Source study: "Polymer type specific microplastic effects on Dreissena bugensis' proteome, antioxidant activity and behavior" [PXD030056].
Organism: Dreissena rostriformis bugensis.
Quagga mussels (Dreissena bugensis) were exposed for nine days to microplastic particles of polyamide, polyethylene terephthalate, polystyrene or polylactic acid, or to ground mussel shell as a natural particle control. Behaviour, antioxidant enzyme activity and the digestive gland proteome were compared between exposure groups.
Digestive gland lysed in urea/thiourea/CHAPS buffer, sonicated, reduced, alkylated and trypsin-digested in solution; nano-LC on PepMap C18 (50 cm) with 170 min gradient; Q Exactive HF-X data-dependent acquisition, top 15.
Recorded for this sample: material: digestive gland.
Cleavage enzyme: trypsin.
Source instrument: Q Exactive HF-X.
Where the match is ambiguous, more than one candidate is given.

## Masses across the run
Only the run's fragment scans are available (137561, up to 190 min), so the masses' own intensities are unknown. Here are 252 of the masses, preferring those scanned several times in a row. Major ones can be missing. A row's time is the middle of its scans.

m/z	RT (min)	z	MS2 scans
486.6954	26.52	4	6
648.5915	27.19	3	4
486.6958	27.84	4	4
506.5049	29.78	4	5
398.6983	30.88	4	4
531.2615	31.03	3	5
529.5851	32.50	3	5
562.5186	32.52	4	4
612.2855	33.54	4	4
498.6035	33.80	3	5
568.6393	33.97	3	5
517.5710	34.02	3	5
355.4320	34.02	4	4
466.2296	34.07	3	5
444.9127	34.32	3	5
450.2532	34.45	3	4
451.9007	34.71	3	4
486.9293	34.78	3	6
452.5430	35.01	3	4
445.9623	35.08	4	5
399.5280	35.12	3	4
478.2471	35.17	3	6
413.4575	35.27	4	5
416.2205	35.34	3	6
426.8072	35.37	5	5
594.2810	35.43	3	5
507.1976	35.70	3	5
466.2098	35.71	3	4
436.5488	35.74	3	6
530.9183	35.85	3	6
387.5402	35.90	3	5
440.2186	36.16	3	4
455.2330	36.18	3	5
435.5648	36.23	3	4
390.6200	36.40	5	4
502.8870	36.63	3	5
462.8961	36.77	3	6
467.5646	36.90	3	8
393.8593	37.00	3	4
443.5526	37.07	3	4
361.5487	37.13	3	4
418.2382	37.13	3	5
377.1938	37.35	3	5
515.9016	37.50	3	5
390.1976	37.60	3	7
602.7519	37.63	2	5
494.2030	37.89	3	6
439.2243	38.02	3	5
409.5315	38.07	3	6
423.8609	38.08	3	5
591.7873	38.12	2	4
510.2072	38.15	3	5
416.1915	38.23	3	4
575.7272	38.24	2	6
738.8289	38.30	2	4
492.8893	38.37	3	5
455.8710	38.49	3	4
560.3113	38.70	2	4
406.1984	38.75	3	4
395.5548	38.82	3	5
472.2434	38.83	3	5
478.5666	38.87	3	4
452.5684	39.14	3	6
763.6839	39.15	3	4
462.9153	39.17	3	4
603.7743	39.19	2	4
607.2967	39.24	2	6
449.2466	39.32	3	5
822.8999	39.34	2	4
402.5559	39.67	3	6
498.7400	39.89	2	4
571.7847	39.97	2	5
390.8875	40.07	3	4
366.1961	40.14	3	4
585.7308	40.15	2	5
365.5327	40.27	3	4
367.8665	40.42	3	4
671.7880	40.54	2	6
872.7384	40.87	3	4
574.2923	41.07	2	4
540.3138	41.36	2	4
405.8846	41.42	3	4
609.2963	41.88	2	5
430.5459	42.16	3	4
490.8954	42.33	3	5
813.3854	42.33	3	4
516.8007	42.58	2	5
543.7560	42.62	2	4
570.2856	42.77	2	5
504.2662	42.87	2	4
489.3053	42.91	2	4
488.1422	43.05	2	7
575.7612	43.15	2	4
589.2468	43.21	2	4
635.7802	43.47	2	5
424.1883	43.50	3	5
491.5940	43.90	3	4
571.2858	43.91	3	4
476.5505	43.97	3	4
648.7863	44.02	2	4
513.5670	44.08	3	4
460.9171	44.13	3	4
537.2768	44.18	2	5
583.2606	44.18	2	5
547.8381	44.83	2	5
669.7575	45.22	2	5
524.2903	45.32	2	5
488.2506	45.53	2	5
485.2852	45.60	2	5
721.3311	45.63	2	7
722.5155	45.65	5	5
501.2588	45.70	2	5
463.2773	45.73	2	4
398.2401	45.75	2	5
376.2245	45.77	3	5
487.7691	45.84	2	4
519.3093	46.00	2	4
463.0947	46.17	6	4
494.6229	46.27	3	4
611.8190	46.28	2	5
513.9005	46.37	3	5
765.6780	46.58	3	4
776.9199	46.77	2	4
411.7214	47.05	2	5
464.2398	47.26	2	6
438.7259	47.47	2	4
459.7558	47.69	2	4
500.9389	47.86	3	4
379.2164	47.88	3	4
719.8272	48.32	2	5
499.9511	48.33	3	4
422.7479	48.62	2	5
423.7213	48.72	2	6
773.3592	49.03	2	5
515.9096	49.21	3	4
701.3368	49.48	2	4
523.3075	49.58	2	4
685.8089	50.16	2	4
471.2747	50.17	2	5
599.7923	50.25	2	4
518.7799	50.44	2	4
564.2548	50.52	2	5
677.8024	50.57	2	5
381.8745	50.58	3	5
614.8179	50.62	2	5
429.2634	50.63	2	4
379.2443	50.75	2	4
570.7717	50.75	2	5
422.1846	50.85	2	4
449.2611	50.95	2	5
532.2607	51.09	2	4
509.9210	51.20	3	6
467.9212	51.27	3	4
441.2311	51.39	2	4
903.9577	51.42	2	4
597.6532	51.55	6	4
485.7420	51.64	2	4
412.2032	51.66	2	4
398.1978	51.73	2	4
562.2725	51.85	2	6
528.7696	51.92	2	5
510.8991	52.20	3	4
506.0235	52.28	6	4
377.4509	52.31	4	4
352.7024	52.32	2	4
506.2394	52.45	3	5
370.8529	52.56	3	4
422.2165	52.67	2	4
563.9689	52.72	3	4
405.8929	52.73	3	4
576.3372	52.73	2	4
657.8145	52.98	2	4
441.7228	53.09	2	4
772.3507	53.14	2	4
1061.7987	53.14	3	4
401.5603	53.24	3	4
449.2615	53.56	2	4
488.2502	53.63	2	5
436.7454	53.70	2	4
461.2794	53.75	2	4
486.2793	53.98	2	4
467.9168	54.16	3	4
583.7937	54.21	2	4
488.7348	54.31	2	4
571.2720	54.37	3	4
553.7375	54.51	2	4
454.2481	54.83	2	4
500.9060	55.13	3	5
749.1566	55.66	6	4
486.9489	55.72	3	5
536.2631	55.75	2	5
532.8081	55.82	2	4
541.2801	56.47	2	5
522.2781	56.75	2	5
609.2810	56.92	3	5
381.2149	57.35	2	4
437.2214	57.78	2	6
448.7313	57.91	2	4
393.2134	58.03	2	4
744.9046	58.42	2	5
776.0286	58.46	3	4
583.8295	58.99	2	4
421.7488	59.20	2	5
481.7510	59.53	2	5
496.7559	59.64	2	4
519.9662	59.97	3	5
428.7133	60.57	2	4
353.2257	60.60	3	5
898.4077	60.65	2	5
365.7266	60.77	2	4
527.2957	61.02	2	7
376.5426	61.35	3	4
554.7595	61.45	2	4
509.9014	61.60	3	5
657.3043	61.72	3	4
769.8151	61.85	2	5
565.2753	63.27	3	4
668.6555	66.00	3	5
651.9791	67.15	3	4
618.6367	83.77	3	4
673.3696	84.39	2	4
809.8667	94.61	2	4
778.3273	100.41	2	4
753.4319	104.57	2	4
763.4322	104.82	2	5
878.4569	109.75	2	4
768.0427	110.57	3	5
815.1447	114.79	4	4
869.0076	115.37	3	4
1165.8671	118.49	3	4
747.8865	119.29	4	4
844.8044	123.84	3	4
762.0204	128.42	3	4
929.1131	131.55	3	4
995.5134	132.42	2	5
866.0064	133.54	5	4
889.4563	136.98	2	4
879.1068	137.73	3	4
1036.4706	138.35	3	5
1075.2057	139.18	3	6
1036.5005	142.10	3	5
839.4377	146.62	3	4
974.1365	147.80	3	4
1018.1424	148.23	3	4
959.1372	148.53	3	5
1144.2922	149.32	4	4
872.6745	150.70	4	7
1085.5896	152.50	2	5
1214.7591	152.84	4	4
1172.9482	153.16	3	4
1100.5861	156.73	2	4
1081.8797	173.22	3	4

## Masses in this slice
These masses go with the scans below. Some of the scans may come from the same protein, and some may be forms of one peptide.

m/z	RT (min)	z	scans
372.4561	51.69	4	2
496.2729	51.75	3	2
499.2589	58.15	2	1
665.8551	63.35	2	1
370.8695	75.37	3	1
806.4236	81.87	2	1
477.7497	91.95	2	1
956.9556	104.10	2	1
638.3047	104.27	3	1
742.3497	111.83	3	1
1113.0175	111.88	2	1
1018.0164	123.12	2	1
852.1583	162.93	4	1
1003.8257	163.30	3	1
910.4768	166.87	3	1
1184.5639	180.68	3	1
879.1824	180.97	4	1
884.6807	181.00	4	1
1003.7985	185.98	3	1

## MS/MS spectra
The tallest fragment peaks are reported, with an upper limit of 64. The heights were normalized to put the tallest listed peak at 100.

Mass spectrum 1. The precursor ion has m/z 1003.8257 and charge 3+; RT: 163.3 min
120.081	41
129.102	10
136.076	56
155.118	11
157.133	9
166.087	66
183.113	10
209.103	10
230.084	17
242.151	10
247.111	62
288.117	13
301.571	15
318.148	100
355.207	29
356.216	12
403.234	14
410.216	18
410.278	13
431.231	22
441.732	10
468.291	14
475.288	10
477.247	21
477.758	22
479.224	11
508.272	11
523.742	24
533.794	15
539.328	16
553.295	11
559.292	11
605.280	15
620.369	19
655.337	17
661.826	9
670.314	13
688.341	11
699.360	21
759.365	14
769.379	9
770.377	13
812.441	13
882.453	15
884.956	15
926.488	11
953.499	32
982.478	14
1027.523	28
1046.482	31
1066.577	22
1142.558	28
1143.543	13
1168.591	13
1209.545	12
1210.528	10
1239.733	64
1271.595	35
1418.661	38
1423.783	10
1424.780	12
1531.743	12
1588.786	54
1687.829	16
Peptide call: VM(ox)ALQEASEAYLVGLFEDTNLC(cam)AIHAK
Reliability: near certain
Protein: Histone H3 (DPMN_003385, A0A9D4IEX5, Dreissena polymorpha)
Fragment matches: [(355.207, "y3"), (468.291, "y4"), (539.328, "y5"), (699.360, "y6"), (812.441, "y7"), (926.488, "y8"), (1027.523, "y9"), (1142.558, "y10"), (1271.595, "y11"), (1418.661, "y12"), (1531.743, "y13"), (1588.786, "y14"), (1687.829, "y15"), (247.111, "b2"), (318.148, "b3"), (431.231, "b4"), (559.292, "b5"), (688.341, "b6"), (759.365, "b7"), (1046.482, "b10"), (1209.545, "b11"), (129.102, "y1-H2O"), (183.113, "b2-CH4SO"), (670.314, "b6-H2O"), (982.478, "b10-CH4SO"), (403.234, "a4"), (209.103, "internal HA"), (242.151, "internal LQ"), (288.117, "internal EAS"), (120.081, "imm(F)"), (136.076, "imm(Y)")]

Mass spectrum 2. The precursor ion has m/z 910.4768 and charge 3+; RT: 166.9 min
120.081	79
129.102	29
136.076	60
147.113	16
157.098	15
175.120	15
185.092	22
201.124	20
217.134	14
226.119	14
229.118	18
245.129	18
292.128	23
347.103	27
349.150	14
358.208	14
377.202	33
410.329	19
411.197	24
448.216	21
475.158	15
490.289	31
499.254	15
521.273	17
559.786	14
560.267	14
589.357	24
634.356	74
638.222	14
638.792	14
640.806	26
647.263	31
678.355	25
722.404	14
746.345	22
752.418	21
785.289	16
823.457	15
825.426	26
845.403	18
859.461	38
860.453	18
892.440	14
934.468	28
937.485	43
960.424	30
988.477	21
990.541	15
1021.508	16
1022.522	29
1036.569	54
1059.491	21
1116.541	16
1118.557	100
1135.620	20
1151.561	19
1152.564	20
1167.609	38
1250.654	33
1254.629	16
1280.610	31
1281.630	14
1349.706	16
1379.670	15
Peptide call: unknown

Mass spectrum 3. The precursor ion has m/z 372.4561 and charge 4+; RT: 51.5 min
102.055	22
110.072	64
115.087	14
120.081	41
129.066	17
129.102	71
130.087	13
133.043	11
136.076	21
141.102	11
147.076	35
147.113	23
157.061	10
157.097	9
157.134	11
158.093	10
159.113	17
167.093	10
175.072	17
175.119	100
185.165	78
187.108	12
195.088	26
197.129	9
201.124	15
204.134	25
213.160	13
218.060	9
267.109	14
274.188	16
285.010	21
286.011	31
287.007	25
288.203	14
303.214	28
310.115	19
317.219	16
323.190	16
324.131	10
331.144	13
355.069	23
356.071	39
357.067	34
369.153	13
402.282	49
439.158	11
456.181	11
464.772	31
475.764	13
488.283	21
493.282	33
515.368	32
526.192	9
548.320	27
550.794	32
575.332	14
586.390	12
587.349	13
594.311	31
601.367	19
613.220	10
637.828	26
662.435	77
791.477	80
Peptide call: LVSSDGHEFIVKR
Reliability: near certain
Protein: Elongin-C (DPMN_082911, A0A9D4BAK8, Dreissena polymorpha)
Fragment matches: [(175.119, "y1"), (303.214, "y2"), (402.282, "y3"), (515.368, "y4"), (662.435, "y5"), (791.477, "y6"), (464.772, "y7^2+"), (493.282, "y8^2+"), (550.794, "y9^2+"), (594.311, "y10^2+"), (637.828, "y11^2+"), (213.160, "b2"), (158.093, "y1-NH3"), (185.165, "a2"), (147.076, "internal SS-CO"), (157.061, "internal SS-H2O"), (159.113, "internal VS-CO"), (167.093, "internal GH-CO"), (175.072, "internal SS"), (187.108, "internal VS"), (195.088, "internal GH"), (267.109, "internal HE"), (310.115, "internal DGH"), (324.131, "internal GHE"), (439.158, "internal DGHE"), (102.055, "imm(E)"), (110.072, "imm(H)"), (120.081, "imm(F)")]

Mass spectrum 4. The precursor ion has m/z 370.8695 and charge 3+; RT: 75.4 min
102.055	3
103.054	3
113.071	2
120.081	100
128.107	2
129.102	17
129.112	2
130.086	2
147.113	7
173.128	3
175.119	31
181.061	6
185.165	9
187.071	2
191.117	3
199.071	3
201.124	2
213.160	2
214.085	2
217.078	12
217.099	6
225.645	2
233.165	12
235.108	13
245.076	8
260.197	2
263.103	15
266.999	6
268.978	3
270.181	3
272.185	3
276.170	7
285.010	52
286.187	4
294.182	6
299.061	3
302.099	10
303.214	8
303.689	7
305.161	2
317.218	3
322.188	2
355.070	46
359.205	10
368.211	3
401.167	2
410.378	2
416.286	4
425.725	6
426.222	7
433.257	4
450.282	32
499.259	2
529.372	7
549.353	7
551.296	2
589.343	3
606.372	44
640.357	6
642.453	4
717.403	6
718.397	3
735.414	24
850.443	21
Peptide call: LFDEGVFKR
Reliability: near certain
Protein: Mitochondrial enolase superfamily member 1 (DPMN_091652, A0A9D4QZB0, Dreissena polymorpha)
Fragment matches: [(175.119, "y1"), (303.214, "y2"), (450.282, "y3"), (225.645, "y3^2+"), (549.353, "y4"), (606.372, "y5"), (303.689, "y5^2+"), (735.414, "y6"), (368.211, "y6^2+"), (850.443, "y7"), (425.725, "y7^2+"), (499.259, "y8^2+"), (286.187, "y2-NH3"), (433.257, "y3-NH3"), (589.343, "y5-NH3"), (717.403, "y6-H2O"), (359.205, "y6-H2O^2+"), (233.165, "a2"), (187.071, "internal EG"), (235.108, "internal FD-CO"), (245.076, "internal DE"), (263.103, "internal FD"), (276.170, "internal FK"), (302.099, "internal DEG"), (401.167, "internal DEGV"), (102.055, "imm(E)"), (120.081, "imm(F)"), (129.112, "imm(R)")]

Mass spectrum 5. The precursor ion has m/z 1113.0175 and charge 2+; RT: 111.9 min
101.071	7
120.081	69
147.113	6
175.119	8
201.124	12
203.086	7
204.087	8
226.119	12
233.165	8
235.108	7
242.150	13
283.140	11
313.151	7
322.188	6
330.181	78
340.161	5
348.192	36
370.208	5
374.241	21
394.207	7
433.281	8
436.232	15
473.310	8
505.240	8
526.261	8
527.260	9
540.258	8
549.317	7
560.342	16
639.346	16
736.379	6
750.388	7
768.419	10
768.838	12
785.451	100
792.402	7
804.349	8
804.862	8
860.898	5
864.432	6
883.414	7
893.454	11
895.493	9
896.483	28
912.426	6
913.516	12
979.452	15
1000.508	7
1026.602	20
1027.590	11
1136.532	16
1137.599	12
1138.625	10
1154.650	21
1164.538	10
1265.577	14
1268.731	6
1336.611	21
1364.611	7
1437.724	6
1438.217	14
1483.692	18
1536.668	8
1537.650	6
Peptide call: AMLSGPGQFAENETNEINFR
Reliability: near certain
Protein: Elongin-C (DPMN_082911, A0A9D4BAK8, Dreissena polymorpha)
Fragment matches: [(175.119, "y1"), (322.188, "y2"), (436.232, "y3"), (549.317, "y4"), (792.402, "y6"), (893.454, "y7"), (1136.532, "y9"), (1265.577, "y10"), (1336.611, "y11"), (1483.692, "y12"), (883.414, "y15^2+"), (203.086, "b2"), (283.140, "internal PGQ"), (340.161, "internal GPGQ"), (101.071, "imm(Q)"), (120.081, "imm(F)")]

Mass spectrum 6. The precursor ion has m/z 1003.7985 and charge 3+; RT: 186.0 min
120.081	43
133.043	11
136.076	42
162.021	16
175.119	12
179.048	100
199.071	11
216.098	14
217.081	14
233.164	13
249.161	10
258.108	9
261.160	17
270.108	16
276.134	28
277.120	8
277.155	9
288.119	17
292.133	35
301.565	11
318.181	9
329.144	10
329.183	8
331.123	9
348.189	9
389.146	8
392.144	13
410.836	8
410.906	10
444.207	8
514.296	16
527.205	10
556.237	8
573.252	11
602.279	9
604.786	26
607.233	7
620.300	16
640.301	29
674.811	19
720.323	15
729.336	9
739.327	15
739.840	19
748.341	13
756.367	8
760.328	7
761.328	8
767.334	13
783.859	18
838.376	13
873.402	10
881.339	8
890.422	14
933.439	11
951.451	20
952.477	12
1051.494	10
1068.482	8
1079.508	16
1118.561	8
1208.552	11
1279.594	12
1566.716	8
Peptide call: FQSSAVM(ox)ALQEASEAYLVGLFEDTNLC(cam)
Reliability: very likely
Protein: Histone H3 (DPMN_003385, A0A9D4IEX5, Dreissena polymorpha)
Fragment matches: [(179.048, "y1"), (292.133, "y2"), (1068.482, "y9"), (276.134, "b2"), (620.300, "b6"), (767.334, "b7"), (838.376, "b8"), (951.451, "b9"), (1079.508, "b10"), (1208.552, "b11"), (1279.594, "b12"), (1566.716, "b15"), (389.146, "y3-NH3"), (881.339, "y7-NH3"), (933.439, "b9-H2O"), (199.071, "internal SE-H2O"), (216.098, "internal QS"), (217.081, "internal SE"), (233.164, "internal LF-CO"), (249.161, "internal YL-CO"), (258.108, "internal QE"), (261.160, "internal LF"), (270.108, "internal EAS-H2O"), (277.120, "internal FE"), (277.155, "internal YL"), (288.119, "internal EAS"), (318.181, "internal GLF"), (329.144, "internal QEA"), (329.183, "internal TNL"), (331.123, "internal DTN"), (348.189, "internal AYL"), (392.144, "internal FED"), (444.207, "internal DTNL"), (120.081, "imm(F)"), (133.043, "imm(C(cam))"), (136.076, "imm(Y)")]

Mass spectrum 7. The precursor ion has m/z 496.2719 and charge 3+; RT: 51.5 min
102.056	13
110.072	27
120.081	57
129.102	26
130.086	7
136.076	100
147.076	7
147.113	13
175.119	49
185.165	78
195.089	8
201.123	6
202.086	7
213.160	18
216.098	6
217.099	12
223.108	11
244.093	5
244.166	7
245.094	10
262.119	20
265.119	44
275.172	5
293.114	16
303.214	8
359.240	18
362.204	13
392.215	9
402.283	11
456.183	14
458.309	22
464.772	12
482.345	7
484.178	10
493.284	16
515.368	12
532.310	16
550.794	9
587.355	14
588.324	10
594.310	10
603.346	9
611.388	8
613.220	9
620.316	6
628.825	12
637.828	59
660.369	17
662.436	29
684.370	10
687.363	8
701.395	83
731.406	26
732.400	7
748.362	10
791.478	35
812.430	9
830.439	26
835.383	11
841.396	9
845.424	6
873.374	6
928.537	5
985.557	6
Same neutral mass as scan 3, at another charge and at about the same time. Recurring here: that scan's y4, y5, y6, y7^2+, y8^2+, y9^2+, y10^2+ and y11^2+.
Peptide call: LVSSDGHEFIVKR
Reliability: near certain
Protein: Elongin-C (DPMN_082911, A0A9D4BAK8, Dreissena polymorpha)
Fragment matches: [(175.119, "y1"), (303.214, "y2"), (402.283, "y3"), (515.368, "y4"), (662.436, "y5"), (791.478, "y6"), (928.537, "y7"), (464.772, "y7^2+"), (985.557, "y8"), (493.284, "y8^2+"), (550.794, "y9^2+"), (594.310, "y10^2+"), (637.828, "y11^2+"), (687.363, "y12^2+"), (213.160, "b2"), (628.825, "y11-H2O^2+"), (185.165, "a2"), (102.056, "imm(E)"), (110.072, "imm(H)"), (120.081, "imm(F)")]
Looks chimeric with: FNAGAGLSAGK (2+, m/z 496.76): y1 147.113, b2 262.119, y3 275.172, y4 362.204, y6 532.310, y7 603.346, y8 660.369, y9 731.406

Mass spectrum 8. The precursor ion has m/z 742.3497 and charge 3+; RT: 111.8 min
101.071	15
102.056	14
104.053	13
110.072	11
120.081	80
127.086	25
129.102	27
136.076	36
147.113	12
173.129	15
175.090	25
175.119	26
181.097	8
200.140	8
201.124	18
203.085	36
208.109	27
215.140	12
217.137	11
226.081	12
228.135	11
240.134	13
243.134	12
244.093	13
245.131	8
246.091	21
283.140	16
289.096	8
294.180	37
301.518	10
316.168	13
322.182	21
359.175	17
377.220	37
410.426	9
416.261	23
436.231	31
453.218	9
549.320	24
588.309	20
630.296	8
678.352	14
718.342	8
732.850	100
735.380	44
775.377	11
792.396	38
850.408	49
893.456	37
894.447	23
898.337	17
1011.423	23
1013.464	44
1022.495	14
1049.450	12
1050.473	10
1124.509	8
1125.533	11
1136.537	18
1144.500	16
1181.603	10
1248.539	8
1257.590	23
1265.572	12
Same neutral mass as scan 5, at another charge and at about the same time. The peaks in common include that scan's y1, y2, y3, y4, y6, y7, y9 and y10.
Peptide call: AMLSGPGQFAENETNEINFR
Reliability: near certain
Protein: Elongin-C (DPMN_082911, A0A9D4BAK8, Dreissena polymorpha)
Fragment matches: [(175.119, "y1"), (322.182, "y2"), (436.231, "y3"), (549.320, "y4"), (678.352, "y5"), (792.396, "y6"), (893.456, "y7"), (1022.495, "y8"), (1136.537, "y9"), (1265.572, "y10"), (203.085, "b2"), (316.168, "b3"), (775.377, "y6-NH3"), (1248.539, "y10-NH3"), (175.090, "a2"), (283.140, "internal PGQ"), (101.071, "imm(Q)"), (102.056, "imm(E)"), (104.053, "imm(M)"), (120.081, "imm(F)")]

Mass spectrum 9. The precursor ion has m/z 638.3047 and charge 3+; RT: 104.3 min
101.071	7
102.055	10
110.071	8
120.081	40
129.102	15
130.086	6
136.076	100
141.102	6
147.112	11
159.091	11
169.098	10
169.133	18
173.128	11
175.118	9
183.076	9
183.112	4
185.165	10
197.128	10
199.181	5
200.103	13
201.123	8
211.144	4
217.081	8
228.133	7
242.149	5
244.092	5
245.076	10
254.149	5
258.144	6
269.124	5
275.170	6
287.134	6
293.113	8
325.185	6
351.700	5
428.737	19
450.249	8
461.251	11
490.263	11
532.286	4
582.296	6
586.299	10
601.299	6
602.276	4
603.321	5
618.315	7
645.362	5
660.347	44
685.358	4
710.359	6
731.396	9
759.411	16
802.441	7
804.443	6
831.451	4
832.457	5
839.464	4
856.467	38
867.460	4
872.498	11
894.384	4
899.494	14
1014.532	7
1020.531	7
Peptide call: AQSLSDYEYPVGAAWQK
Reliability: near certain
Protein: Mitochondrial enolase superfamily member 1 (DPMN_091652, A0A9D4QZB0, Dreissena polymorpha)
Fragment matches: [(147.112, "y1"), (275.170, "y2"), (461.251, "y3"), (532.286, "y4"), (603.321, "y5"), (660.347, "y6"), (759.411, "y7"), (856.467, "y8"), (428.737, "y8^2+"), (200.103, "b2"), (287.134, "b3"), (602.276, "b6"), (894.384, "b8"), (129.102, "y1-H2O"), (130.086, "y1-NH3"), (258.144, "y2-NH3"), (586.299, "y5-NH3"), (183.076, "b2-NH3"), (269.124, "b3-H2O"), (169.133, "internal PV-CO"), (173.128, "internal SL-CO"), (183.112, "internal SL-H2O"), (197.128, "internal PV"), (201.123, "internal SL"), (228.133, "internal VGA"), (254.149, "internal PVG"), (293.113, "internal YE"), (325.185, "internal PVGA"), (101.071, "imm(Q)"), (102.055, "imm(E)"), (136.076, "imm(Y)"), (159.091, "imm(W)")]

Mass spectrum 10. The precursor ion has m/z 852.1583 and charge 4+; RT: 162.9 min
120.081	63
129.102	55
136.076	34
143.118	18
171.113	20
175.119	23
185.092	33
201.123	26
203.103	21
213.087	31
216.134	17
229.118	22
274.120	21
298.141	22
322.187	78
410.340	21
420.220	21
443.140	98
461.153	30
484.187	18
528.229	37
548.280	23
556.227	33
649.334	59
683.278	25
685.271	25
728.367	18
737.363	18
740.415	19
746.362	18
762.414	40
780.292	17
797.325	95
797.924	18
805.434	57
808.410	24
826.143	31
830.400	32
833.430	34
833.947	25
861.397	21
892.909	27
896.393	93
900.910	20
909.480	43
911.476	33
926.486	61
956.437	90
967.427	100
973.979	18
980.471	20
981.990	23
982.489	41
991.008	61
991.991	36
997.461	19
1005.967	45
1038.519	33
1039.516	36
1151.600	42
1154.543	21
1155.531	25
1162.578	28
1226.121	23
Peptide call: none found

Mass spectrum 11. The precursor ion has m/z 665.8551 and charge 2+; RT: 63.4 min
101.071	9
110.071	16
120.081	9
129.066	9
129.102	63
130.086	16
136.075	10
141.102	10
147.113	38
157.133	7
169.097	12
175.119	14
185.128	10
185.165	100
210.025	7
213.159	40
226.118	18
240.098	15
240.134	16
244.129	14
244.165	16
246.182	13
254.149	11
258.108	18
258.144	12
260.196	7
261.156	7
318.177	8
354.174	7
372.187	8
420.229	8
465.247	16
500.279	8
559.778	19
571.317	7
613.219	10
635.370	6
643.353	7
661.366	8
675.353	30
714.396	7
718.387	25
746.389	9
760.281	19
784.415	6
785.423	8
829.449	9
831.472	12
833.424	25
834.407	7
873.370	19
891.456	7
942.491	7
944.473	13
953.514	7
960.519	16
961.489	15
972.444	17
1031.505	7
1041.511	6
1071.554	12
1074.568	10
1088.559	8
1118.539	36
Against scan 7, the neutral mass is about 156.10 Da lighter. Shared peaks include that scan's b2. Shifted by that mass, divided by the ion's charge: scan 7's y2 to 147.113 (y1 here), y3 to 246.182 (y2 here), y6 to 635.370 (y5 here), y8 to 829.449 (y7 here), y11^2+ to 559.778 (y10^2+ here).
Peptide call: LVSSDGHEFIVK
Reliability: near certain
Protein: Elongin-C (DPMN_082911, A0A9D4BAK8, Dreissena polymorpha)
Fragment matches: [(147.113, "y1"), (246.182, "y2"), (635.370, "y5"), (829.449, "y7"), (944.473, "y8"), (1031.505, "y9"), (1118.539, "y10"), (559.778, "y10^2+"), (213.159, "b2"), (972.444, "b9"), (129.102, "y1-H2O"), (130.086, "y1-NH3"), (185.165, "a2"), (110.071, "imm(H)"), (120.081, "imm(F)")]

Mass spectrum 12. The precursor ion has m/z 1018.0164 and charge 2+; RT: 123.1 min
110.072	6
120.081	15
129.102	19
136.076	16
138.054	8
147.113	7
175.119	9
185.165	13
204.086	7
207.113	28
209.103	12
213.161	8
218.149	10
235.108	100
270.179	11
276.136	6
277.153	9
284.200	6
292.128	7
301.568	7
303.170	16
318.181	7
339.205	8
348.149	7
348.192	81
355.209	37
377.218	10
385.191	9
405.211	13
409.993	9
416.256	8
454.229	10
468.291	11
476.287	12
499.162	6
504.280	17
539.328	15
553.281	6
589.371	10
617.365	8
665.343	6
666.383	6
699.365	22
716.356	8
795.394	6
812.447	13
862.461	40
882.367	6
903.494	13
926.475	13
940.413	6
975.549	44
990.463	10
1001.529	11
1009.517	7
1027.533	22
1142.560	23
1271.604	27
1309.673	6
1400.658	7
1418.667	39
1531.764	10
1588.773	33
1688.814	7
Compared with scan 1, this peptide measures about 974.44 Da lighter. Shared peaks include that scan's y7, y8, y9, y10, y11, y12, y13 and y14. Shifted by that mass: scan 1's b11 to 235.108 (b2 here).
Peptide call: AYLVGLFEDTNLC(cam)AIHAK
Reliability: near certain
Protein: Histone H3 (DPMN_003385, A0A9D4IEX5, Dreissena polymorpha)
Fragment matches: [(147.113, "y1"), (218.149, "y2"), (355.209, "y3"), (468.291, "y4"), (539.328, "y5"), (699.365, "y6"), (812.447, "y7"), (926.475, "y8"), (1027.533, "y9"), (1142.560, "y10"), (1271.604, "y11"), (1418.667, "y12"), (1531.764, "y13"), (1588.773, "y14"), (235.108, "b2"), (348.192, "b3"), (504.280, "b5"), (617.365, "b6"), (129.102, "y1-H2O"), (1400.658, "y12-H2O"), (207.113, "a2"), (476.287, "a5"), (589.371, "a6"), (185.165, "internal LV-CO"), (209.103, "internal HA"), (213.161, "internal LV"), (270.179, "internal LVG"), (277.153, "internal YL"), (318.181, "internal GLF"), (110.072, "imm(H)"), (120.081, "imm(F)"), (136.076, "imm(Y)")]

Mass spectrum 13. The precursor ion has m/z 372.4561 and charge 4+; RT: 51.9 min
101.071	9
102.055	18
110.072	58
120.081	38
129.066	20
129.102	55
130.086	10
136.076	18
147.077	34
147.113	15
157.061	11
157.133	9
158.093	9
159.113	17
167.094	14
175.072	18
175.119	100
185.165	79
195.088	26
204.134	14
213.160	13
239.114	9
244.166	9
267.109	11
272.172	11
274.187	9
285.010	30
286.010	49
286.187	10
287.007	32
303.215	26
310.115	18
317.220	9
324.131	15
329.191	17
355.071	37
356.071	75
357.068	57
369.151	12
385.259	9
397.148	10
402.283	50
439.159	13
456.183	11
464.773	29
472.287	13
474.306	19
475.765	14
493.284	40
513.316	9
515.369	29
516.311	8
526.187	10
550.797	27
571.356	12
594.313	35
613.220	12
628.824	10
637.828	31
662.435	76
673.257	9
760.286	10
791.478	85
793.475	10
Same precursor as scan 3 and at about the same time. Recurring here: scan 3's y4, y5, y6, y7^2+, y8^2+, y9^2+, y10^2+ and y11^2+.
Peptide call: LVSSDGHEFIVKR
Reliability: near certain
Protein: Elongin-C (DPMN_082911, A0A9D4BAK8, Dreissena polymorpha)
Fragment matches: [(175.119, "y1"), (303.215, "y2"), (402.283, "y3"), (515.369, "y4"), (662.435, "y5"), (791.478, "y6"), (464.773, "y7^2+"), (493.284, "y8^2+"), (329.191, "y8^3+"), (550.797, "y9^2+"), (594.313, "y10^2+"), (637.828, "y11^2+"), (213.160, "b2"), (158.093, "y1-NH3"), (286.187, "y2-NH3"), (385.259, "y3-NH3"), (628.824, "y11-H2O^2+"), (185.165, "a2"), (147.077, "internal SS-CO"), (157.061, "internal SS-H2O"), (167.094, "internal GH-CO"), (175.072, "internal SS"), (195.088, "internal GH"), (239.114, "internal HE-CO"), (267.109, "internal HE"), (310.115, "internal DGH"), (324.131, "internal GHE"), (397.148, "internal SDGH"), (439.159, "internal DGHE"), (102.055, "imm(E)"), (110.072, "imm(H)"), (120.081, "imm(F)")]

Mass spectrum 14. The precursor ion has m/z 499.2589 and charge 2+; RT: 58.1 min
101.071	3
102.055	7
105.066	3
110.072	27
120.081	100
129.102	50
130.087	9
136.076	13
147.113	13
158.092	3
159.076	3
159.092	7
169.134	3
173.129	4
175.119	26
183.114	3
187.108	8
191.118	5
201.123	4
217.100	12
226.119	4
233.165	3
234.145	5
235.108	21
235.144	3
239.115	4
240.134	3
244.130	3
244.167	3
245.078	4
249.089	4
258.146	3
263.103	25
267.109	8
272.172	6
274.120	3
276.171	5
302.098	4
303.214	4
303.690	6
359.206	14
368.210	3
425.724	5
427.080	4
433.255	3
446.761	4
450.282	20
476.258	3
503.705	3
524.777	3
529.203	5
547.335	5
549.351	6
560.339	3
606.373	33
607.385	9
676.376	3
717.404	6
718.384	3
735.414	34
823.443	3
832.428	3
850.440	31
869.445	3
Relative to scan 4, the neutral mass is about 113.08 Da lighter. Shared peaks include that scan's y3, y4, y5, y5^2+, y6, y6^2+, y7 and y7^2+.
Peptide call: FDEGVFKR
Reliability: near certain
Protein: Mitochondrial enolase superfamily member 1 (DPMN_091652, A0A9D4QZB0, Dreissena polymorpha)
Fragment matches: [(175.119, "y1"), (303.214, "y2"), (450.282, "y3"), (549.351, "y4"), (606.373, "y5"), (303.690, "y5^2+"), (735.414, "y6"), (368.210, "y6^2+"), (850.440, "y7"), (425.724, "y7^2+"), (263.103, "b2"), (158.092, "y1-NH3"), (433.255, "y3-NH3"), (717.404, "y6-H2O"), (718.384, "y6-NH3"), (359.206, "y6-H2O^2+"), (832.428, "y7-H2O"), (235.108, "a2"), (245.078, "internal DE"), (276.171, "internal FK"), (302.098, "internal DEG"), (102.055, "imm(E)"), (120.081, "imm(F)")]

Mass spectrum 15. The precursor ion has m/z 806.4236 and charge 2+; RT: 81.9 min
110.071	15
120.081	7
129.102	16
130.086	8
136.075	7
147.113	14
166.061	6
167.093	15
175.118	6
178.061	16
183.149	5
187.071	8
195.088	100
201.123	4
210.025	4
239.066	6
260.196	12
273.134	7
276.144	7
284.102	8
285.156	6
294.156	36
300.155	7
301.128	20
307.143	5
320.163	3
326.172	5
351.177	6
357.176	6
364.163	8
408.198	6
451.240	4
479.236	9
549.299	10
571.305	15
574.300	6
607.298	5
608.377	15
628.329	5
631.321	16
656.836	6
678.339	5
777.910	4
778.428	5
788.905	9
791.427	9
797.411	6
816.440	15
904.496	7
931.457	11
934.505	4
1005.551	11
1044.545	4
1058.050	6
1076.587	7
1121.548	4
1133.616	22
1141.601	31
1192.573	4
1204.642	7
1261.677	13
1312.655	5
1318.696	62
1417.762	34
Peptide call: no confident match

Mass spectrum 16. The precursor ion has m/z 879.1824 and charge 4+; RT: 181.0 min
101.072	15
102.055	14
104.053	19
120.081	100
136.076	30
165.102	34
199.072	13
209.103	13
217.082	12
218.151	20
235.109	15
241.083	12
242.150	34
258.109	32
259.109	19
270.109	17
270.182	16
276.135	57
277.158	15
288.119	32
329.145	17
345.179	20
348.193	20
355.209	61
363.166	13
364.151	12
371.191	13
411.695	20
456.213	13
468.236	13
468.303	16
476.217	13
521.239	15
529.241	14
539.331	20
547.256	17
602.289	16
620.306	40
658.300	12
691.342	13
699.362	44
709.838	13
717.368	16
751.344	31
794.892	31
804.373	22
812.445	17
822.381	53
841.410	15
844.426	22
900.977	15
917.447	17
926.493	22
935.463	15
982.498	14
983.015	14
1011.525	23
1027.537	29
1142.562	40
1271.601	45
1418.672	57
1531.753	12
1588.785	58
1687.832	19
Relative to scan 12, this peptide measures about 1478.68 Da heavier. Shared peaks include that scan's y7, y8, y9, y10, y11, y12, y13 and y14.
Peptide call: FQSSAVMALQEASEAYLVGLFEDTNLC(cam)AIHAK
Reliability: near certain
Protein: Histone H3 (DPMN_003385, A0A9D4IEX5, Dreissena polymorpha)
Fragment matches: [(218.151, "y2"), (355.209, "y3"), (539.331, "y5"), (699.362, "y6"), (812.445, "y7"), (926.493, "y8"), (1027.537, "y9"), (1142.562, "y10"), (1271.601, "y11"), (1418.672, "y12"), (709.838, "y12^2+"), (1531.753, "y13"), (1588.785, "y14"), (794.892, "y14^2+"), (1687.832, "y15"), (844.426, "y15^2+"), (900.977, "y16^2+"), (982.498, "y17^2+"), (276.135, "b2"), (363.166, "b3"), (521.239, "b5"), (620.306, "b6"), (751.344, "b7"), (822.381, "b8"), (935.463, "b9"), (259.109, "b2-NH3"), (602.289, "b6-H2O"), (804.373, "b8-H2O"), (917.447, "b9-H2O"), (199.072, "internal SE-H2O"), (209.103, "internal HA"), (217.082, "internal SE"), (235.109, "internal AY"), (242.150, "internal LQ"), (258.109, "internal QE"), (270.109, "internal EAS-H2O"), (270.182, "internal LVG"), (288.119, "internal EAS"), (329.145, "internal QEA"), (345.179, "internal SSAV"), (348.193, "internal AYL"), (364.151, "internal EAY"), (371.191, "internal LQE"), (101.072, "imm(Q)"), (102.055, "imm(E)"), (104.053, "imm(M)"), (120.081, "imm(F)"), (136.076, "imm(Y)")]

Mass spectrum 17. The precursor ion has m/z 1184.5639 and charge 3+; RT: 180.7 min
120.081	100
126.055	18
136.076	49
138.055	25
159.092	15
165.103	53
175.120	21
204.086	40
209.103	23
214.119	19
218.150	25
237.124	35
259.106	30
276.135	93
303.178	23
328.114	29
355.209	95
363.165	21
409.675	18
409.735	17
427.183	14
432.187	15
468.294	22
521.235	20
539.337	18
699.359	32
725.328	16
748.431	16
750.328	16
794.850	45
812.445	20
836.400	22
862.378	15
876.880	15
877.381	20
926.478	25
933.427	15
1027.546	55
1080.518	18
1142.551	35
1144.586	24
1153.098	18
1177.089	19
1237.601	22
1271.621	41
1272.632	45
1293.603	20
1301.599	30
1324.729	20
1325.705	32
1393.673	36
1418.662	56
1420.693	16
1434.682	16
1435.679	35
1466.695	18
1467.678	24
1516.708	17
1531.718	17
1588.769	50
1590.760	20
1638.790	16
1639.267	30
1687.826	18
Relative to scan 16, this peptide measures about 37.97 Da heavier. Recurring here: that scan's y7, y8, y9, y10, y11, y12, y14 and y15.
Peptide call: FQSSAVM(ox)ALQEASEAYLVGLFEDTNLC(cam)AIHAK + a sodium ion in place of a proton (+21.982 Da) (site open)
Reliability: very likely
Protein: Histone H3 (DPMN_003385, A0A9D4IEX5, Dreissena polymorpha)
Fragment matches: [(218.150, "y2"), (355.209, "y3"), (468.294, "y4"), (539.337, "y5"), (699.359, "y6"), (812.445, "y7"), (926.478, "y8"), (1027.546, "y9"), (1142.551, "y10"), (1271.621, "y11"), (1418.662, "y12"), (1588.769, "y14"), (1687.826, "y15"), (1466.695, "y26^2+"), (1638.790, "y30^2+"), (276.135, "b2"), (363.165, "b3"), (521.235, "b5"), (259.106, "b2-NH3"), (432.187, "b4-H2O"), (209.103, "internal HA"), (120.081, "imm(F)"), (136.076, "imm(Y)"), (1272.632, "y11 isotope")]

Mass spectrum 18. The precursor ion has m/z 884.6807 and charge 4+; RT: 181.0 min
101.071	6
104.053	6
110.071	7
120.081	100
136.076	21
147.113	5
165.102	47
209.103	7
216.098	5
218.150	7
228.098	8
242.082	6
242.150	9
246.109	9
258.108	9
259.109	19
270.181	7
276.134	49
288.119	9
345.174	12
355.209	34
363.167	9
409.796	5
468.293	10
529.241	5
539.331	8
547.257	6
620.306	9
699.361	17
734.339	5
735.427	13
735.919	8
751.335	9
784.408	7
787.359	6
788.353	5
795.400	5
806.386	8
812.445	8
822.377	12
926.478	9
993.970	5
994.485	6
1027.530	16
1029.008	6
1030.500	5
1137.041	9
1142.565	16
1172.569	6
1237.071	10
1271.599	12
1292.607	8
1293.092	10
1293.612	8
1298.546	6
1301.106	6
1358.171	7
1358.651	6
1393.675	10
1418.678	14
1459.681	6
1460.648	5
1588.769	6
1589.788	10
Peptide call: unknown

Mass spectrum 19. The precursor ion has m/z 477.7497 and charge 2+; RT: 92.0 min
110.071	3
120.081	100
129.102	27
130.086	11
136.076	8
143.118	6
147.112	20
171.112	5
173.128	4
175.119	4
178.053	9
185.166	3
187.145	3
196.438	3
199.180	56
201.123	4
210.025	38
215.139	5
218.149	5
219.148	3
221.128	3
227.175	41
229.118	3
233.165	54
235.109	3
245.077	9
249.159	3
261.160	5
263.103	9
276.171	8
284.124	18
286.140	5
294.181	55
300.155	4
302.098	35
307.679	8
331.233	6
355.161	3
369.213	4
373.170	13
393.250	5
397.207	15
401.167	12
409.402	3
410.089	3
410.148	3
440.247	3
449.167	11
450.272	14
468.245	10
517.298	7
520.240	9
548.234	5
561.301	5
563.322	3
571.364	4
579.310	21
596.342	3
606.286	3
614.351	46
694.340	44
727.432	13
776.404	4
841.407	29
Against scan 4, this peptide measures about 156.10 Da lighter. Moved by the same mass: scan 4's y2 to 147.112 (y1 here), y3 to 294.181 (y2 here), y4 to 393.250 (y3 here), y5 to 450.272 (y4 here), y6 to 579.310 (y5 here).
Peptide call: LFDEGVFK
Reliability: near certain
Protein: Mitochondrial enolase superfamily member 1 (DPMN_091652, A0A9D4QZB0, Dreissena polymorpha)
Fragment matches: [(147.112, "y1"), (294.181, "y2"), (393.250, "y3"), (450.272, "y4"), (579.310, "y5"), (694.340, "y6"), (841.407, "y7"), (261.160, "b2"), (129.102, "y1-H2O"), (130.086, "y1-NH3"), (276.171, "y2-H2O"), (561.301, "y5-H2O"), (233.165, "a2"), (235.109, "internal FD-CO"), (245.077, "internal DE"), (263.103, "internal FD"), (286.140, "internal EGV"), (302.098, "internal DEG"), (401.167, "internal DEGV"), (449.167, "internal FDEG"), (120.081, "imm(F)")]

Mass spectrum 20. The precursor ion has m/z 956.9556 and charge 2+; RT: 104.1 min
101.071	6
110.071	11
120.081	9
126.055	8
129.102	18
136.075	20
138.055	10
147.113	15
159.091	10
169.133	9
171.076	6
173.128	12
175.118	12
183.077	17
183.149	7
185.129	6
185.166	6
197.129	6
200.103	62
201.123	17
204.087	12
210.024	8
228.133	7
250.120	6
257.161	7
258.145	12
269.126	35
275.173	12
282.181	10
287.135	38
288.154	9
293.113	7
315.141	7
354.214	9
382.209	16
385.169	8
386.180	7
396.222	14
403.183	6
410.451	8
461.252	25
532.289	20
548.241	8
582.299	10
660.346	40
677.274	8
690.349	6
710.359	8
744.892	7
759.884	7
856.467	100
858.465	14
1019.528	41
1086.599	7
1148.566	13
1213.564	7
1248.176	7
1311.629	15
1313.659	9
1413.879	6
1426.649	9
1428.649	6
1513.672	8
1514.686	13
The same neutral mass as scan 9, in a different charge state and at about the same time. The peaks in common include scan 9's b2, b3, y1, y2, y3, y4, y6 and y8.
Peptide call: AQSLSDYEYPVGAAWQK
Reliability: near certain
Protein: Mitochondrial enolase superfamily member 1 (DPMN_091652, A0A9D4QZB0, Dreissena polymorpha)
Fragment matches: [(147.113, "y1"), (275.173, "y2"), (461.252, "y3"), (532.289, "y4"), (660.346, "y6"), (856.467, "y8"), (1019.528, "y9"), (1148.566, "y10"), (1311.629, "y11"), (1426.649, "y12"), (1513.672, "y13"), (200.103, "b2"), (287.135, "b3"), (129.102, "y1-H2O"), (257.161, "y2-H2O"), (258.145, "y2-NH3"), (183.077, "b2-NH3"), (269.126, "b3-H2O"), (382.209, "b4-H2O"), (169.133, "internal PV-CO"), (173.128, "internal SL-CO"), (197.129, "internal PV"), (201.123, "internal SL"), (228.133, "internal VGA"), (288.154, "internal SLS"), (293.113, "internal YE"), (386.180, "internal AWQ"), (396.222, "internal PVGAA"), (403.183, "internal SLSD"), (582.299, "internal PVGAAW"), (101.071, "imm(Q)"), (136.075, "imm(Y)"), (159.091, "imm(W)"), (1514.686, "y13 isotope")]

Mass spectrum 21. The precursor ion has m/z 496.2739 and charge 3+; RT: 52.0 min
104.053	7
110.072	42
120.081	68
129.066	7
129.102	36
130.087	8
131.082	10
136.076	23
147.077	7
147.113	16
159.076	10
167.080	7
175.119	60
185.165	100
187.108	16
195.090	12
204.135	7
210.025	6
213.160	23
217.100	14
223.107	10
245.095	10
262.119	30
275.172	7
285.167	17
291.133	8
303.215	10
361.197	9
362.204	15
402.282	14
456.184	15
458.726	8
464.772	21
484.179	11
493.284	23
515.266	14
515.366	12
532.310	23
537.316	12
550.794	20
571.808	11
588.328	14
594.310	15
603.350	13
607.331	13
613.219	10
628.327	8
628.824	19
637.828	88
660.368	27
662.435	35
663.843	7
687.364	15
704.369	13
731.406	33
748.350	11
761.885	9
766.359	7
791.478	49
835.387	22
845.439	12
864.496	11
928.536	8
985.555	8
The same neutral mass as scan 3, at another charge and at about the same time. Shared peaks include that scan's y4, y5, y6, y7^2+, y8^2+, y9^2+, y10^2+ and y11^2+.
Peptide call: LVSSDGHEFIVKR
Reliability: near certain
Protein: Elongin-C (DPMN_082911, A0A9D4BAK8, Dreissena polymorpha)
Fragment matches: [(175.119, "y1"), (303.215, "y2"), (402.282, "y3"), (515.366, "y4"), (662.435, "y5"), (791.478, "y6"), (928.536, "y7"), (464.772, "y7^2+"), (985.555, "y8"), (493.284, "y8^2+"), (550.794, "y9^2+"), (594.310, "y10^2+"), (637.828, "y11^2+"), (687.364, "y12^2+"), (213.160, "b2"), (628.824, "y11-H2O^2+"), (185.165, "a2"), (187.108, "internal VS"), (110.072, "imm(H)"), (120.081, "imm(F)")]
Looks chimeric with: FNAGAGLSAGK (2+, m/z 496.76): y1 147.113, y2 204.135, b2 262.119, y3 275.172, y4 362.204, y6 532.310, y7 603.350, y8 660.368, y9 731.406

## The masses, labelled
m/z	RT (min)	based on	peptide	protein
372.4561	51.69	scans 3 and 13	LVSSDGHEFIVKR	Elongin-C (A0A9D4BAK8)
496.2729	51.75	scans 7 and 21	LVSSDGHEFIVKR	Elongin-C (A0A9D4BAK8)
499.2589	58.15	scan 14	FDEGVFKR	Mitochondrial enolase superfamily member 1 (A0A9D4QZB0)
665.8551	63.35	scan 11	LVSSDGHEFIVK	Elongin-C (A0A9D4BAK8)
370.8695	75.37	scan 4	LFDEGVFKR	Mitochondrial enolase superfamily member 1 (A0A9D4QZB0)
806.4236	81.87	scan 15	unassigned	-
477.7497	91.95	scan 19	LFDEGVFK	Mitochondrial enolase superfamily member 1 (A0A9D4QZB0)
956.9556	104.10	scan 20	AQSLSDYEYPVGAAWQK	Mitochondrial enolase superfamily member 1 (A0A9D4QZB0)
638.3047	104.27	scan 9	AQSLSDYEYPVGAAWQK	Mitochondrial enolase superfamily member 1 (A0A9D4QZB0)
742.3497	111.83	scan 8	AMLSGPGQFAENETNEINFR	Elongin-C (A0A9D4BAK8)
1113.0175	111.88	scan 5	AMLSGPGQFAENETNEINFR	Elongin-C (A0A9D4BAK8)
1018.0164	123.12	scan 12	AYLVGLFEDTNLC(cam)AIHAK	Histone H3 (A0A9D4IEX5)
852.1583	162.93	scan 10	unassigned	-
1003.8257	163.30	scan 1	VM(ox)ALQEASEAYLVGLFEDTNLC(cam)AIHAK	Histone H3 (A0A9D4IEX5)
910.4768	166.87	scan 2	unassigned	-
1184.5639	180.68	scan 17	FQSSAVM(ox)ALQEASEAYLVGLFEDTNLC(cam)AIHAK and a sodium ion in place of a proton (+21.982 Da), position not fixed by the fragments	Histone H3 (A0A9D4IEX5)
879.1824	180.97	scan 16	FQSSAVMALQEASEAYLVGLFEDTNLC(cam)AIHAK	Histone H3 (A0A9D4IEX5)
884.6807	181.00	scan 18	unassigned	-
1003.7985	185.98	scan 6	FQSSAVM(ox)ALQEASEAYLVGLFEDTNLC(cam)	Histone H3 (A0A9D4IEX5)

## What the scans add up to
- Scans 1, 6, 12, 16 and 17: 4 peptides of Histone H3 (DPMN_003385, A0A9D4IEX5, Dreissena polymorpha). These scans cover residues 85-116 of its 136 residues.
- Scans 3, 5, 7, 8, 11, 13 and 21: 3 peptides of Elongin-C (DPMN_082911, A0A9D4BAK8, Dreissena polymorpha). These scans cover residues 28-40 and 51-70 of its 119 residues.
- Scans 4, 9, 14, 19 and 20: 4 peptides of Mitochondrial enolase superfamily member 1 (DPMN_091652, A0A9D4QZB0, Dreissena polymorpha). These scans cover residues 419-444 of its 451 residues.